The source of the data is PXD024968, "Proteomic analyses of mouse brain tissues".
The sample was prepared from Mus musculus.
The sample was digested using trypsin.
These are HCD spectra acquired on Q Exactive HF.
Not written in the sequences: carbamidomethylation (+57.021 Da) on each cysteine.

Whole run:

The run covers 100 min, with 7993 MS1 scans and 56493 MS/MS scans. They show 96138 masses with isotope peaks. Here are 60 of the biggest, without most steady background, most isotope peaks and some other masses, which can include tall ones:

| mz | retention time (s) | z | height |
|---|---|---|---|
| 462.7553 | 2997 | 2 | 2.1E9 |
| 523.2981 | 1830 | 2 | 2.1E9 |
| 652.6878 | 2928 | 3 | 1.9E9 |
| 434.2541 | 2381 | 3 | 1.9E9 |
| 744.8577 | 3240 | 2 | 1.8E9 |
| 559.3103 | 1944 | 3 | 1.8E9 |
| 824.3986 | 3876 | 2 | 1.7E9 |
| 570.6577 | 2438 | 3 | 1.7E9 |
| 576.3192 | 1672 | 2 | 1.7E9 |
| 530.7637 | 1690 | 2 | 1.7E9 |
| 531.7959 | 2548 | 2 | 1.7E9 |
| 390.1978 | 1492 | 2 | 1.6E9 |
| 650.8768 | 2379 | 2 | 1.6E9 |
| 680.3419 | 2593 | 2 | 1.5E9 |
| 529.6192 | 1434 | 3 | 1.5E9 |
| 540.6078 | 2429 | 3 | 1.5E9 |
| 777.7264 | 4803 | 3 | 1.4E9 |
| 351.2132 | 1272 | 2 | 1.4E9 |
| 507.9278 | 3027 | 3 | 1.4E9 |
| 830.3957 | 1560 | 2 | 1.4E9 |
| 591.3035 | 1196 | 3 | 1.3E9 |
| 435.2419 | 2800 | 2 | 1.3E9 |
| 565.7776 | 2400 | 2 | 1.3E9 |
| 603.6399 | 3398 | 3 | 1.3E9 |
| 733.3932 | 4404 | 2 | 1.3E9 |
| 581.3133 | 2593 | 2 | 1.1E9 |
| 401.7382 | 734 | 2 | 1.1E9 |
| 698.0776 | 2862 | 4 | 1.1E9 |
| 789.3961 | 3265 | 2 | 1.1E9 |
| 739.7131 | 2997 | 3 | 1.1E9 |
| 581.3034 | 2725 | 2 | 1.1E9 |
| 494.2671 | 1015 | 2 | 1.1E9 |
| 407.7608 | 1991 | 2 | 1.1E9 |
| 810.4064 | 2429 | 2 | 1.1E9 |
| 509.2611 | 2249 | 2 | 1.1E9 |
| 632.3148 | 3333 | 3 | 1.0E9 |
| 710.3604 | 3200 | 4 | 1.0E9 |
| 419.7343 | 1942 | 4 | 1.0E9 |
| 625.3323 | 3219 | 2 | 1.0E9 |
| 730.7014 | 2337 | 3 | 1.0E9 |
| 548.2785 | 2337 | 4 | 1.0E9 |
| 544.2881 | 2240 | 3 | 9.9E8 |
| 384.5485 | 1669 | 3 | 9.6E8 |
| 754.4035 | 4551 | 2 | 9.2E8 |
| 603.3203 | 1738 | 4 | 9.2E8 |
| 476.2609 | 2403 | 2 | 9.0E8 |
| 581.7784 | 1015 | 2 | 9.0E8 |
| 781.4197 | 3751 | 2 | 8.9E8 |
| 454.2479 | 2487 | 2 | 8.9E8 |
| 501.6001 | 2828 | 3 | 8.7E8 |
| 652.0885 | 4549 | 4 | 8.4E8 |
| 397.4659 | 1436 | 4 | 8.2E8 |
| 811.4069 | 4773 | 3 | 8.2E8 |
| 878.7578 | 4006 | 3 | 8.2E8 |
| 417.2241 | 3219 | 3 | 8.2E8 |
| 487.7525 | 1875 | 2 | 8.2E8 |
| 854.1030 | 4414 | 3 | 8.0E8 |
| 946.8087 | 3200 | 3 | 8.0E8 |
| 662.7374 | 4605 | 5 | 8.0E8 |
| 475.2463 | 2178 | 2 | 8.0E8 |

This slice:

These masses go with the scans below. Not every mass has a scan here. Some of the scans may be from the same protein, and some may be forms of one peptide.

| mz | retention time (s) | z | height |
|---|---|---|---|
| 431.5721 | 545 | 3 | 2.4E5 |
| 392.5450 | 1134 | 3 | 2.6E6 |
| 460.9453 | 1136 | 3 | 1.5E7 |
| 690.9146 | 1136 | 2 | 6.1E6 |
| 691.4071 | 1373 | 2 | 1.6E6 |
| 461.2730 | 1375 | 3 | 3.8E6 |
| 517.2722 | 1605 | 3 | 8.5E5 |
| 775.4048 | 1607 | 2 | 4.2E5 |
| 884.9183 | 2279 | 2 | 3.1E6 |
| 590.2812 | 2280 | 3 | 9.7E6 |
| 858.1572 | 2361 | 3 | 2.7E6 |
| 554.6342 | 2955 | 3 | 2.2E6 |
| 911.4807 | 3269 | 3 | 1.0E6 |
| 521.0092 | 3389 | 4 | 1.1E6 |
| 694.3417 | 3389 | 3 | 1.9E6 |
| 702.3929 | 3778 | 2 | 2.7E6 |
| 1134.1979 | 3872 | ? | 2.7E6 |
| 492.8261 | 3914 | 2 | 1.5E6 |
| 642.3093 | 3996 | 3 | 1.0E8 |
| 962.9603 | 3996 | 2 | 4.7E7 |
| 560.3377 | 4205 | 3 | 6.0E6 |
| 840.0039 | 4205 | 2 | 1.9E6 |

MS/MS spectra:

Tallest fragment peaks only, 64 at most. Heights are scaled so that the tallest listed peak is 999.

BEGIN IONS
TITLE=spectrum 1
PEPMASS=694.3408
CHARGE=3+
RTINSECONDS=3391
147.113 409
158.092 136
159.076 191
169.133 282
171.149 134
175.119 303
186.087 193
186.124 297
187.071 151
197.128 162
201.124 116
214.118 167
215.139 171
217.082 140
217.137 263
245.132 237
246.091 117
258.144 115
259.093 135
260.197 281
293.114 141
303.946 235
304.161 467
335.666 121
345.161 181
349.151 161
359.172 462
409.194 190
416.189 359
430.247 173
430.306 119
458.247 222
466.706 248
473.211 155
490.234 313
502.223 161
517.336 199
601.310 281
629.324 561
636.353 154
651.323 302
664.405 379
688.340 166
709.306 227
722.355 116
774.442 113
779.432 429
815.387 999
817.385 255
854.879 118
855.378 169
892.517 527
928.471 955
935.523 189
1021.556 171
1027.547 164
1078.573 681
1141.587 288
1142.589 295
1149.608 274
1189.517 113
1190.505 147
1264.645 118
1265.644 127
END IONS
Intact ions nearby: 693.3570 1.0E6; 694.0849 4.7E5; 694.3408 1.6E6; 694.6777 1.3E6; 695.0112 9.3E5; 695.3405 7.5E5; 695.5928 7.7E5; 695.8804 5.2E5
Sequence: RSGDGKSEDAGELDFSGLLK
Estimated probability: 99%
Protein: Myosin-binding protein C, fast-type (Mybpc2, Q5XKE0)
Explained peaks:
- y1, 147.113
- int(SGL), 258.144
- y2, 260.197
- b7-H2O(2+), 335.666
- b8(2+), 409.194
- b4, 416.189
- y4, 430.306
- b9(2+), 466.706
- b5, 473.211
- b10(2+), 502.223
- y5, 517.336
- b6, 601.310
- y6, 664.405
- b7, 688.340
- b14(2+), 709.306
- y7, 779.432
- b8, 817.385
- b17(2+), 854.879
- b17(2+) iso1, 855.378
- y8, 892.517
- y9, 1021.556
- y10, 1078.573
- y11, 1149.608
- b12, 1189.517
- y12, 1264.645
- y12 iso1, 1265.644
Apparently also in the isolation window: IMNVIGEPIDER, 2+, precursor 693.36. Ions: y1 175.119, b2 245.132, y2 304.161, b3 359.172, b4 458.247, y5 629.324, y7 815.387, y8 928.471, y9 1027.547, y10 1141.587

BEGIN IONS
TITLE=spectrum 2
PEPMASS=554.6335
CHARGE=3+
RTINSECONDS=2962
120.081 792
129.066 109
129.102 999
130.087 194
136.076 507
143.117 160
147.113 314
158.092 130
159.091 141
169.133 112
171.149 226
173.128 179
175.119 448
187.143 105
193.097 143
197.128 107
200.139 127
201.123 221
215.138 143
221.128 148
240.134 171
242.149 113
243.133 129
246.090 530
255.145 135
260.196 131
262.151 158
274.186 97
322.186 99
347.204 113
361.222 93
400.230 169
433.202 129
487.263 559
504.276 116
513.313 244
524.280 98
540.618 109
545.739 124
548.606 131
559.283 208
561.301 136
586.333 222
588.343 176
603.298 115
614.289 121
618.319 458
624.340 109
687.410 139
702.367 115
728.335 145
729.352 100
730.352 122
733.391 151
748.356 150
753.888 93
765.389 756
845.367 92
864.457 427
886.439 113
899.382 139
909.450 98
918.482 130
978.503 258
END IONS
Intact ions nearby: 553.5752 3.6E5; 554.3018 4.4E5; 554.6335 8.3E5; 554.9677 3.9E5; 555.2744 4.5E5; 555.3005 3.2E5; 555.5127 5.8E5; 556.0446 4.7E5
Sequence: GIVSKDDITFVSGAPR
Estimated probability: 90%
Protein: Integrin alpha-6 (Itga6, Q61739)
Explained peaks:
- imm(F), 120.081
- a2, 143.117
- y1-NH3, 158.092
- y1, 175.119
- y2-NH3, 255.145
- y4, 400.230
- y5, 487.263
- y6, 586.333
- y7, 733.391

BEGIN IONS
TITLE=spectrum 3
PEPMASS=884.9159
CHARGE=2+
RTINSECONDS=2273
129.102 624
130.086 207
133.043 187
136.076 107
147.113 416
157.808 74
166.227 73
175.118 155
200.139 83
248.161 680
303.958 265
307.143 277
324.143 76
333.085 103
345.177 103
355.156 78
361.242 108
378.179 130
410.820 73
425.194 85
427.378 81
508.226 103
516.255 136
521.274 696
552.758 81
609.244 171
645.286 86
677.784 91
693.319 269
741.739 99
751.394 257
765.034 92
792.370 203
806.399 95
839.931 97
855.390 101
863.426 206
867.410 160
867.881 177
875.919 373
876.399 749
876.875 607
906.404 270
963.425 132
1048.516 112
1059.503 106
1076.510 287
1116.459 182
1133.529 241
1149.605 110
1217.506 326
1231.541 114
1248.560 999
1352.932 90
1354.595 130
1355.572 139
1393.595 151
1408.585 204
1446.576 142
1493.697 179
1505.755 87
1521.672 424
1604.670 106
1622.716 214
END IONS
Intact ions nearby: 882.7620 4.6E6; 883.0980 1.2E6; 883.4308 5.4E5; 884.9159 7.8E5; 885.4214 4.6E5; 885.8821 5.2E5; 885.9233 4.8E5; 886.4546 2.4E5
Sequence: GSSQREFNGLGDCLTK
Estimated probability: 99%
Protein: ADP/ATP translocase 1 (Slc25a4, P48962)
Explained peaks:
- y1-H2O, 129.102
- y1-NH3, 130.086
- imm(C(cam)), 133.043
- y1, 147.113
- y2, 248.161
- int(GDC), 333.085
- y3, 361.242
- b5, 516.255
- y4, 521.274
- b6, 645.286
- y6, 693.319
- b7, 792.370
- y7, 806.399
- y8, 863.426
- precursor-H2O(2+), 875.919
- precursor-NH3(2+), 876.399
- b8, 906.404
- b9, 963.425
- a10, 1048.516
- b10, 1076.510
- b11, 1133.529
- b12-NH3, 1231.541
- b12, 1248.560
- b13, 1408.585
- b14, 1521.672
- b15, 1622.716
Apparently also in the isolation window: QTWHTTCFVCAACK, 2+, precursor 885.38. Ions: y2 307.143, y3 378.179, y5 609.244, y9 1116.459, y10 1217.506

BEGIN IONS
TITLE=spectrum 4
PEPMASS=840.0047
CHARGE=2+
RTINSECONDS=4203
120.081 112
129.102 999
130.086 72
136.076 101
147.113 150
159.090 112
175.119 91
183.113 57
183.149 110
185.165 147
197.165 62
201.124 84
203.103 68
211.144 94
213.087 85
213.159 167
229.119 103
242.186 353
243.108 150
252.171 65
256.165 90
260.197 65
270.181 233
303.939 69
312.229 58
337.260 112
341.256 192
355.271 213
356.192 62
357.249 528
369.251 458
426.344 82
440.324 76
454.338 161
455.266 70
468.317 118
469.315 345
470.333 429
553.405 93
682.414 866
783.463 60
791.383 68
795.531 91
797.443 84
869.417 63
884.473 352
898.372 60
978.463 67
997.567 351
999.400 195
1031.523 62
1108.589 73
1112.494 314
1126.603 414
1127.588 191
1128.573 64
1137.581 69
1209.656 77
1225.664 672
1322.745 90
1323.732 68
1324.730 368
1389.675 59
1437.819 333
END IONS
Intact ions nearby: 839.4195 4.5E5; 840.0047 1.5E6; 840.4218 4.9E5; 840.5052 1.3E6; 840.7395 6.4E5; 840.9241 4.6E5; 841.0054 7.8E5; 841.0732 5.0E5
Sequence: IKLVVEISDPDLPLK
Estimated probability: 99%
Protein: Myosin-binding protein C, fast-type (Mybpc2, Q5XKE0)
Explained peaks:
- y1-H2O, 129.102
- y1-NH3, 130.086
- y1, 147.113
- int(IS-H2O), 183.113
- int(LP-CO), 183.149
- int(LV-CO), 185.165
- int(IS), 201.124
- int(LP), 211.144
- int(DP), 213.087
- int(LV), 213.159
- int(VE), 229.119
- b2, 242.186
- y2, 260.197
- int(LVV), 312.229
- b3-H2O, 337.260
- int(KLV), 341.256
- b3, 355.271
- y3, 357.249
- a4, 426.344
- int(KLVV), 440.324
- b4, 454.338
- y4, 470.333
- b5, 553.405
- y6, 682.414
- y14(2+), 783.463
- b7, 795.531
- y7, 797.443
- y8, 884.473
- y9, 997.567
- y10-H2O, 1108.589
- y10, 1126.603
- b11, 1209.656
- y11, 1225.664
- b12, 1322.745
- y12, 1324.730
- y13, 1437.819

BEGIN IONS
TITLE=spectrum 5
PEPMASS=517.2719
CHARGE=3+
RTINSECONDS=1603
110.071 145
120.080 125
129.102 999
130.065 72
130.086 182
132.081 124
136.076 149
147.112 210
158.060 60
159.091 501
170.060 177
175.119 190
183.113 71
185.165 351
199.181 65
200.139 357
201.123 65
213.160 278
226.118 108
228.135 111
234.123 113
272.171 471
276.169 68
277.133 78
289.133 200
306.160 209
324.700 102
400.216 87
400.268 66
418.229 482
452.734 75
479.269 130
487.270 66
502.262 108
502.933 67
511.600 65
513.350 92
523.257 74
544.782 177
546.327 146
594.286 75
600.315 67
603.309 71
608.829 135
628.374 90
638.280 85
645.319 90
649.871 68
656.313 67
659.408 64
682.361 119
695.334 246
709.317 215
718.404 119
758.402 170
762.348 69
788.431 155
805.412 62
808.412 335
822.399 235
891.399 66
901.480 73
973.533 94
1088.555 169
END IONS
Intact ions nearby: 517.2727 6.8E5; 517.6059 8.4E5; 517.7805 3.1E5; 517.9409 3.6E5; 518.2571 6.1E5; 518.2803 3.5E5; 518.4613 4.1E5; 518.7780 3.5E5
Sequence: WFKN[+0.9840]GQEIKPSSK
Estimated probability: 99%
Protein: Myosin-binding protein C, fast-type (Mybpc2, Q5XKE0)
Explained peaks:
- imm(F), 120.080
- y1-H2O, 129.102
- y1-NH3, 130.086
- y1, 147.112
- imm(W), 159.091
- a2, 306.160
- y4-H2O, 400.216
- y4, 418.229
- y9(2+), 487.270
- precursor-NH3(3+), 511.600
- y10(2+), 544.782
- y5, 546.327
- y11-NH3(2+), 600.315
- y11(2+), 608.829
- y6, 659.408
- y12(2+), 682.361
- b6, 762.348
- b7, 891.399
- y9, 973.533
- y10, 1088.555

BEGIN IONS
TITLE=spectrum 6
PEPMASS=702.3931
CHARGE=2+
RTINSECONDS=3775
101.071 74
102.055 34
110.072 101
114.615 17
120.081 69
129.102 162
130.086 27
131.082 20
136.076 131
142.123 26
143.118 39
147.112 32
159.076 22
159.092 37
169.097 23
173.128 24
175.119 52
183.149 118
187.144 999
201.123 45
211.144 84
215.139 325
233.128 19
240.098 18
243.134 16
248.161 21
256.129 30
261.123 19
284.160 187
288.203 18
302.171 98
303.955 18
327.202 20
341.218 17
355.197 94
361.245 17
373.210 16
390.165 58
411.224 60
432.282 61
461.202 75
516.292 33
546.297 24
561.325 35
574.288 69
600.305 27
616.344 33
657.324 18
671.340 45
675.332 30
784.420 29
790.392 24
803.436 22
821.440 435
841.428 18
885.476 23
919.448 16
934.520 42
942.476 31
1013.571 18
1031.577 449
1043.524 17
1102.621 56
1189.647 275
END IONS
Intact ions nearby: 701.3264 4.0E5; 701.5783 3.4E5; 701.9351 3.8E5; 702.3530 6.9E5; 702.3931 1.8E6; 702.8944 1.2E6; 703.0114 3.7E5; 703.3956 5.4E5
Sequence: TISAPLPYEALTK
Estimated probability: 99%
Protein: Phosphorylase b kinase regulatory subunit alpha, skeletal muscle isoform (Phka1, P18826)
Explained peaks:
- imm(E), 102.055
- y1-H2O, 129.102
- y1-NH3, 130.086
- int(SA-CO), 131.082
- imm(Y), 136.076
- y1, 147.112
- int(SA), 159.076
- int(AP), 169.097
- int(IS-CO), 173.128
- int(PL-CO), 183.149
- a2, 187.144
- int(IS), 201.123
- int(PL), 211.144
- b2, 215.139
- int(PY-CO), 233.128
- y2, 248.161
- int(SAP), 256.129
- int(PY), 261.123
- b3-H2O, 284.160
- b3, 302.171
- b4-H2O, 355.197
- y3, 361.245
- b4, 373.210
- int(PYE), 390.165
- y7(2+), 411.224
- y4, 432.282
- int(PYEA), 461.202
- y9(2+), 516.292
- y5, 561.325
- int(PYEAL), 574.288
- int(PLPYE), 600.305
- int(PLPYEA), 671.340
- int(PYEALT), 675.332
- y7-H2O, 803.436
- y7, 821.440
- y8, 934.520
- y9-H2O, 1013.571
- y9, 1031.577
- y10, 1102.621
- y11, 1189.647

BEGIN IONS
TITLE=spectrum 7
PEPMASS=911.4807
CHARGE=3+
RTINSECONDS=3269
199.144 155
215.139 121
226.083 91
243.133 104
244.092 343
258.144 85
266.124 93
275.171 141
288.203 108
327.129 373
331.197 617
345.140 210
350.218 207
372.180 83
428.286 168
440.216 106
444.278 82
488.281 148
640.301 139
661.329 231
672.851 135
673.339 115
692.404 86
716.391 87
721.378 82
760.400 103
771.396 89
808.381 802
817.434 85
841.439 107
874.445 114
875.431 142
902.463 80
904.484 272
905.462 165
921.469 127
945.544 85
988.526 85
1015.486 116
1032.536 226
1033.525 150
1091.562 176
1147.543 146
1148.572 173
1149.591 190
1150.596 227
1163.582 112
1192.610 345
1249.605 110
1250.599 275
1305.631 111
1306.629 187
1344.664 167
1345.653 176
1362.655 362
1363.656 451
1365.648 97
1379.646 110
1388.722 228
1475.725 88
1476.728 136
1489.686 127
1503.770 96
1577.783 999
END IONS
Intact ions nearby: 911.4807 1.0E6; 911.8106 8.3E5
Sequence: LVHQTILCHQNPVTGLLPASYDQK
Estimated probability: 90%
Protein: Phosphorylase b kinase regulatory subunit alpha, skeletal muscle isoform (Phka1, P18826)
Explained peaks:
- y2-NH3, 258.144
- y2, 275.171
- b3, 350.218
- y5, 640.301
- b11(2+), 672.851
- b6, 692.404
- b12(2+), 721.378
- y7, 808.381
- b15-NH3(2+), 841.439
- precursor-H2O(3+), 905.462
- y8, 921.469
- y10, 1091.562
- b21-NH3(2+), 1163.582
- y11, 1192.610
- b11, 1344.664
- y13, 1388.722
Apparently also in the isolation window: NETLGGTCLNVGCIPSK, 2+, precursor 910.44. Ions: b2 244.092, y3 331.197, b3 345.140, y4 444.278, y6 661.329, y7 760.400, y8 874.445, y12 1305.631, y13 1362.655, y14 1475.725

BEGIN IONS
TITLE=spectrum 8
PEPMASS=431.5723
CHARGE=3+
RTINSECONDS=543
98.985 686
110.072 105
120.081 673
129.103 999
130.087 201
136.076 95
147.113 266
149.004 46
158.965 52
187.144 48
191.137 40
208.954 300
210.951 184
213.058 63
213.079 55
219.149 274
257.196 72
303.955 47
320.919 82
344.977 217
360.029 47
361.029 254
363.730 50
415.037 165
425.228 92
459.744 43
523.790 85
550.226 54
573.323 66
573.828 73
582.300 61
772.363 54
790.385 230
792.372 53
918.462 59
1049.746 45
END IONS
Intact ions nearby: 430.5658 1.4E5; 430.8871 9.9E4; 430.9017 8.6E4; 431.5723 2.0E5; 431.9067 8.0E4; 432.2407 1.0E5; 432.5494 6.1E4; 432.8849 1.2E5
Sequence: FVKKPDDGKMK
Estimated probability: 95%
Protein: Lactoylglutathione lyase (Glo1, Q9CPU0)
Explained peaks:
- imm(F), 120.081
- y1-H2O, 129.103
- y1-NH3, 130.087
- y1, 147.113
- a2, 219.149
- y8(2+), 459.744
- y9(2+), 523.790
- y10(2+), 573.323
- y10(2+) iso1, 573.828
- y7-H2O, 772.363
- y7, 790.385
- y8, 918.462

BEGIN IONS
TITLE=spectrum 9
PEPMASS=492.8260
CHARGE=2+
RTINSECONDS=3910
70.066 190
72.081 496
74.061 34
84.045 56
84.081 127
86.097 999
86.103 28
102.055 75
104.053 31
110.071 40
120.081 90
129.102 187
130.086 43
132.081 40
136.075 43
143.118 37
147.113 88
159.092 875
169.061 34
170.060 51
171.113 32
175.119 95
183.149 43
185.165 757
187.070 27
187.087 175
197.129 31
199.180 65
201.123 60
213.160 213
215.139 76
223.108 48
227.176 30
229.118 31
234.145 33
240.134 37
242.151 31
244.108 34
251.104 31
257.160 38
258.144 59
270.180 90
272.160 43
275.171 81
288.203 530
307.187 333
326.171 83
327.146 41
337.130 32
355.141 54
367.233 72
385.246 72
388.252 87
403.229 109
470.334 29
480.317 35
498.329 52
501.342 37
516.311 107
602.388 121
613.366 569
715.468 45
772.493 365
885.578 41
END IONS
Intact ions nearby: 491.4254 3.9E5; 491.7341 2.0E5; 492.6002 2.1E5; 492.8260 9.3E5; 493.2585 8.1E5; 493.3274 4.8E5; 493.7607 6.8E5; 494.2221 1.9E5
Sequence: VLGLTLLQK
Estimated probability: 99%
Protein: Lactoylglutathione lyase (Glo1, Q9CPU0)
Explained peaks:
- imm(V), 72.081
- imm(T), 74.061
- imm(Q-NH3), 84.045
- imm(K-NH3), 84.081
- imm(L/I), 86.097
- y1-H2O, 129.102
- y1-NH3, 130.086
- int(LG-CO), 143.118
- y1, 147.113
- int(LG), 171.113
- a2, 185.165
- int(LT-H2O), 197.129
- int(LL-CO), 199.180
- b2, 213.160
- int(LT), 215.139
- int(LL), 227.176
- int(LQ), 242.151
- y2-H2O, 257.160
- y2-NH3, 258.144
- b3, 270.180
- int(GLT), 272.160
- y2, 275.171
- int(LGLT), 385.246
- y3, 388.252
- y4, 501.342
- y5, 602.388
- y6, 715.468
- y7, 772.493
- y8, 885.578

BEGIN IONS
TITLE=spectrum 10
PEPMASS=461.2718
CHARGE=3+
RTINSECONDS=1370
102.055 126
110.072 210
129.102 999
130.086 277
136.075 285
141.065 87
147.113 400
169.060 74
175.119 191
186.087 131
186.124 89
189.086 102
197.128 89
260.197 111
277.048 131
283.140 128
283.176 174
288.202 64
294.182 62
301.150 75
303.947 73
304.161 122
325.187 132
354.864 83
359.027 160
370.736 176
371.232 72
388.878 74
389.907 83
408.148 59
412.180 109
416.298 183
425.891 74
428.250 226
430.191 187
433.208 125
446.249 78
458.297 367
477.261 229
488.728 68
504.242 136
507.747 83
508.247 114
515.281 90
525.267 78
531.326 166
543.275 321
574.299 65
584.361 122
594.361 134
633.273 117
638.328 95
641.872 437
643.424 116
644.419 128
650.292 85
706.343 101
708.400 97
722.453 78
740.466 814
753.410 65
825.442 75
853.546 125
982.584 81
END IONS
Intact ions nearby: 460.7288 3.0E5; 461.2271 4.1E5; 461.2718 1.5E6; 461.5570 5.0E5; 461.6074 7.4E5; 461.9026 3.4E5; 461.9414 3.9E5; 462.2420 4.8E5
Sequence: VN[+0.9840]GKELPGKPTIK
Estimated probability: 99%
Protein: Myosin-binding protein C, fast-type (Mybpc2, Q5XKE0)
Explained peaks:
- imm(E), 102.055
- y1-H2O, 129.102
- y1-NH3, 130.086
- y1, 147.113
- y2, 260.197
- int(PGK), 283.176
- int(N[+0.9840]GK), 301.150
- y7(2+), 370.736
- y11(3+), 389.907
- y12(3+), 428.250
- int(N[+0.9840]GKE), 430.191
- y4, 458.297
- y11(2+), 584.361
- int(PGKPTI), 594.361
- y12(2+), 641.872
- y7-H2O, 722.453
- y7, 740.466
- y8, 853.546
- y9, 982.584

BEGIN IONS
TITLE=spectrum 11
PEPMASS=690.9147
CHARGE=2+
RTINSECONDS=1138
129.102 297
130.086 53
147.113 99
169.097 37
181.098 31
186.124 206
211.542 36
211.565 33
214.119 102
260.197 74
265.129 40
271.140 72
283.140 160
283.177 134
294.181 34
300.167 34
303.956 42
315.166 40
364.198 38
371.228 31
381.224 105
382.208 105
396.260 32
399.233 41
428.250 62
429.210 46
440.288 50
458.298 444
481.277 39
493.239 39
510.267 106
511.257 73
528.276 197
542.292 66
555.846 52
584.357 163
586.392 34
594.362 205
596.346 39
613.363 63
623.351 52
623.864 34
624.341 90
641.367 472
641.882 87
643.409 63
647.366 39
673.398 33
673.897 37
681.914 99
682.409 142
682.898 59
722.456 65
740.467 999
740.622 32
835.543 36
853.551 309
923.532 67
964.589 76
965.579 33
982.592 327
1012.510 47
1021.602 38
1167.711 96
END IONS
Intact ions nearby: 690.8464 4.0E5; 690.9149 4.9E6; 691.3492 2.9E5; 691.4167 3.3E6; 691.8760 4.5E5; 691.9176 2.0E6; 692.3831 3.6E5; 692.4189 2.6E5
Compared with scan 10, this peptide measures about 0.98 Da lighter. Recurring here: that scan's y1, y2, y4, y7, y8, y9 and y11(2+).
Sequence: VNGKELPGKPTIK
Estimated probability: 99%
Protein: Myosin-binding protein C, fast-type (Mybpc2, Q5XKE0)
Explained peaks:
- y1-H2O, 129.102
- y1-NH3, 130.086
- y1, 147.113
- a2, 186.124
- b2, 214.119
- y2, 260.197
- b3, 271.140
- int(PGK), 283.177
- int(NGK), 300.167
- int(GKE), 315.166
- int(KEL), 371.228
- b4-H2O, 381.224
- b4-NH3, 382.208
- int(LPGK), 396.260
- b4, 399.233
- int(GKEL), 428.250
- int(NGKE), 429.210
- y4-H2O, 440.288
- y4, 458.298
- int(PGKPT), 481.277
- b5-H2O, 510.267
- b5, 528.276
- y10(2+), 555.846
- y11(2+), 584.357
- y5, 586.392
- int(PGKPTI), 594.362
- a6, 613.363
- b6-H2O, 623.351
- b6-NH3, 624.341
- b6, 641.367
- y6, 643.409
- precursor-H2O(2+), 681.914
- y7-H2O, 722.456
- y7, 740.467
- y8-H2O, 835.543
- y8, 853.551
- b9, 923.532
- y9-H2O, 964.589
- y9, 982.592
- y11, 1167.711

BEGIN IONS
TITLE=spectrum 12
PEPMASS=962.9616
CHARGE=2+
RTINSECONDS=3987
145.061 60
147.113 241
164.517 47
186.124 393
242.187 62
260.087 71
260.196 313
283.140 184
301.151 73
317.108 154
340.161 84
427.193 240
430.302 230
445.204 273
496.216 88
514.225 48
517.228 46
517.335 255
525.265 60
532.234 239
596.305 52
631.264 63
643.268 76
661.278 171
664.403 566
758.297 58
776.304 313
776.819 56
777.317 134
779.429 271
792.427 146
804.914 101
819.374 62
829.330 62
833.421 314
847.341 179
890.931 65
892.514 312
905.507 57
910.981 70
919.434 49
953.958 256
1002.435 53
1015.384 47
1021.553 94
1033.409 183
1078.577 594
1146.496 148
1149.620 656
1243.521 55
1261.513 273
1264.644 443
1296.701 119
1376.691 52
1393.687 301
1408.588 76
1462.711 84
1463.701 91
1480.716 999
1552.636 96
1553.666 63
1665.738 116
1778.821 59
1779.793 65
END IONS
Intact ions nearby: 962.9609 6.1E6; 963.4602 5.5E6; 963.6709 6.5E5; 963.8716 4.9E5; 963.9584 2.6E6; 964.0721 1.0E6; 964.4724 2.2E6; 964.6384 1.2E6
Against scan 1, this peptide measures about 156.09 Da lighter. Recurring here: that scan's y5, y6, y7, y8, y9, y10, y11 and y12. Shifted by that mass, divided by the ion's charge: scan 1's b8 to 661.278 (b7 here), b12 to 1033.409 (b11 here), b14(2+) to 631.264 (b13(2+) here), b17(2+) to 776.819 (b16(2+) here).
Sequence: SGDGKSEDAGELDFSGLLK
Estimated probability: 99%
Protein: Myosin-binding protein C, fast-type (Mybpc2, Q5XKE0)
Explained peaks:
- b2, 145.061
- y1, 147.113
- int(GK), 186.124
- y2-H2O, 242.187
- b3, 260.087
- y2, 260.196
- int(DGK), 301.151
- b4, 317.108
- b5-H2O, 427.193
- y4, 430.302
- b5, 445.204
- b6-H2O, 514.225
- y5, 517.335
- b6, 532.234
- b13(2+), 631.264
- b7-H2O, 643.268
- b7, 661.278
- y6, 664.403
- b8-H2O, 758.297
- b8, 776.304
- b16(2+), 776.819
- y7, 779.429
- y15(2+), 804.914
- b9-H2O, 829.330
- y16(2+), 833.421
- b9, 847.341
- y17(2+), 890.931
- y8, 892.514
- y18(2+), 919.434
- precursor-H2O(2+), 953.958
- b11-H2O, 1015.384
- y9, 1021.553
- b11, 1033.409
- y10, 1078.577
- b12, 1146.496
- y11, 1149.620
- b13-H2O, 1243.521
- b13, 1261.513
- y12, 1264.644
- y13, 1393.687
- b14, 1408.588
- y14-H2O, 1462.711
- y14-NH3, 1463.701
- y14, 1480.716
- b16, 1552.636
- b17, 1665.738
- b18, 1778.821

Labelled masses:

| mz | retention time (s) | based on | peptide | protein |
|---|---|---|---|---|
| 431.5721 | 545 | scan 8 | FVKKPDDGKMK | Glo1 |
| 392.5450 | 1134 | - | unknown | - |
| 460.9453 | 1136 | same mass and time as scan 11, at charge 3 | VNGKELPGKPTIK | Mybpc2 |
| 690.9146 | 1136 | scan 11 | VNGKELPGKPTIK | Mybpc2 |
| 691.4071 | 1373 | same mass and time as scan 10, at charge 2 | VN[+0.9840]GKELPGKPTIK | Mybpc2 |
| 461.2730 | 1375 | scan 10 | VN[+0.9840]GKELPGKPTIK | Mybpc2 |
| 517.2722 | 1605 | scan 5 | WFKN[+0.9840]GQEIKPSSK | Mybpc2 |
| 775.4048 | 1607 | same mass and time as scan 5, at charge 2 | WFKN[+0.9840]GQEIKPSSK | Mybpc2 |
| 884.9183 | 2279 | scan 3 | GSSQREFNGLGDCLTK | Slc25a4 |
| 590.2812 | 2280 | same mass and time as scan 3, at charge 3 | GSSQREFNGLGDCLTK | Slc25a4 |
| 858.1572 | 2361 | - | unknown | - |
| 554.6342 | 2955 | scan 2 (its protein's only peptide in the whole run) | GIVSKDDITFVSGAPR | Itga6 (rests on one peptide) |
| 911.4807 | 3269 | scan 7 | LVHQTILCHQNPVTGLLPASYDQK | Phka1 |
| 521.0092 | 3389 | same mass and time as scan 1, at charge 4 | RSGDGKSEDAGELDFSGLLK | Mybpc2 |
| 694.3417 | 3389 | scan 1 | RSGDGKSEDAGELDFSGLLK | Mybpc2 |
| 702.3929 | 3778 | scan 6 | TISAPLPYEALTK | Phka1 |
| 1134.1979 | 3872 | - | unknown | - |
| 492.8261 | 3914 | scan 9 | VLGLTLLQK | Glo1 |
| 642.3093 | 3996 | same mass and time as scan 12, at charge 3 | SGDGKSEDAGELDFSGLLK | Mybpc2 |
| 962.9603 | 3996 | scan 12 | SGDGKSEDAGELDFSGLLK | Mybpc2 |
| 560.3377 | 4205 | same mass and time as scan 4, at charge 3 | IKLVVEISDPDLPLK | Mybpc2 |
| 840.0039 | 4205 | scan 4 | IKLVVEISDPDLPLK | Mybpc2 |

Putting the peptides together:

- Scans 1, 4, 5, 10, 11 and 12: 5 peptides of Myosin-binding protein C, fast-type (Mybpc2, Q5XKE0). These scans cover residues 71-83, 166-185 and 269-296 of its 1136 residues.
- Scans 6 and 7: 2 peptides of Phosphorylase b kinase regulatory subunit alpha, skeletal muscle isoform (Phka1, P18826). These scans cover residues 17-40 and 867-879 of its 1241 residues.
- Scans 8 and 9: 2 peptides of Lactoylglutathione lyase (Glo1, Q9CPU0). These scans cover residues 52-60 and 149-159 of its 184 residues.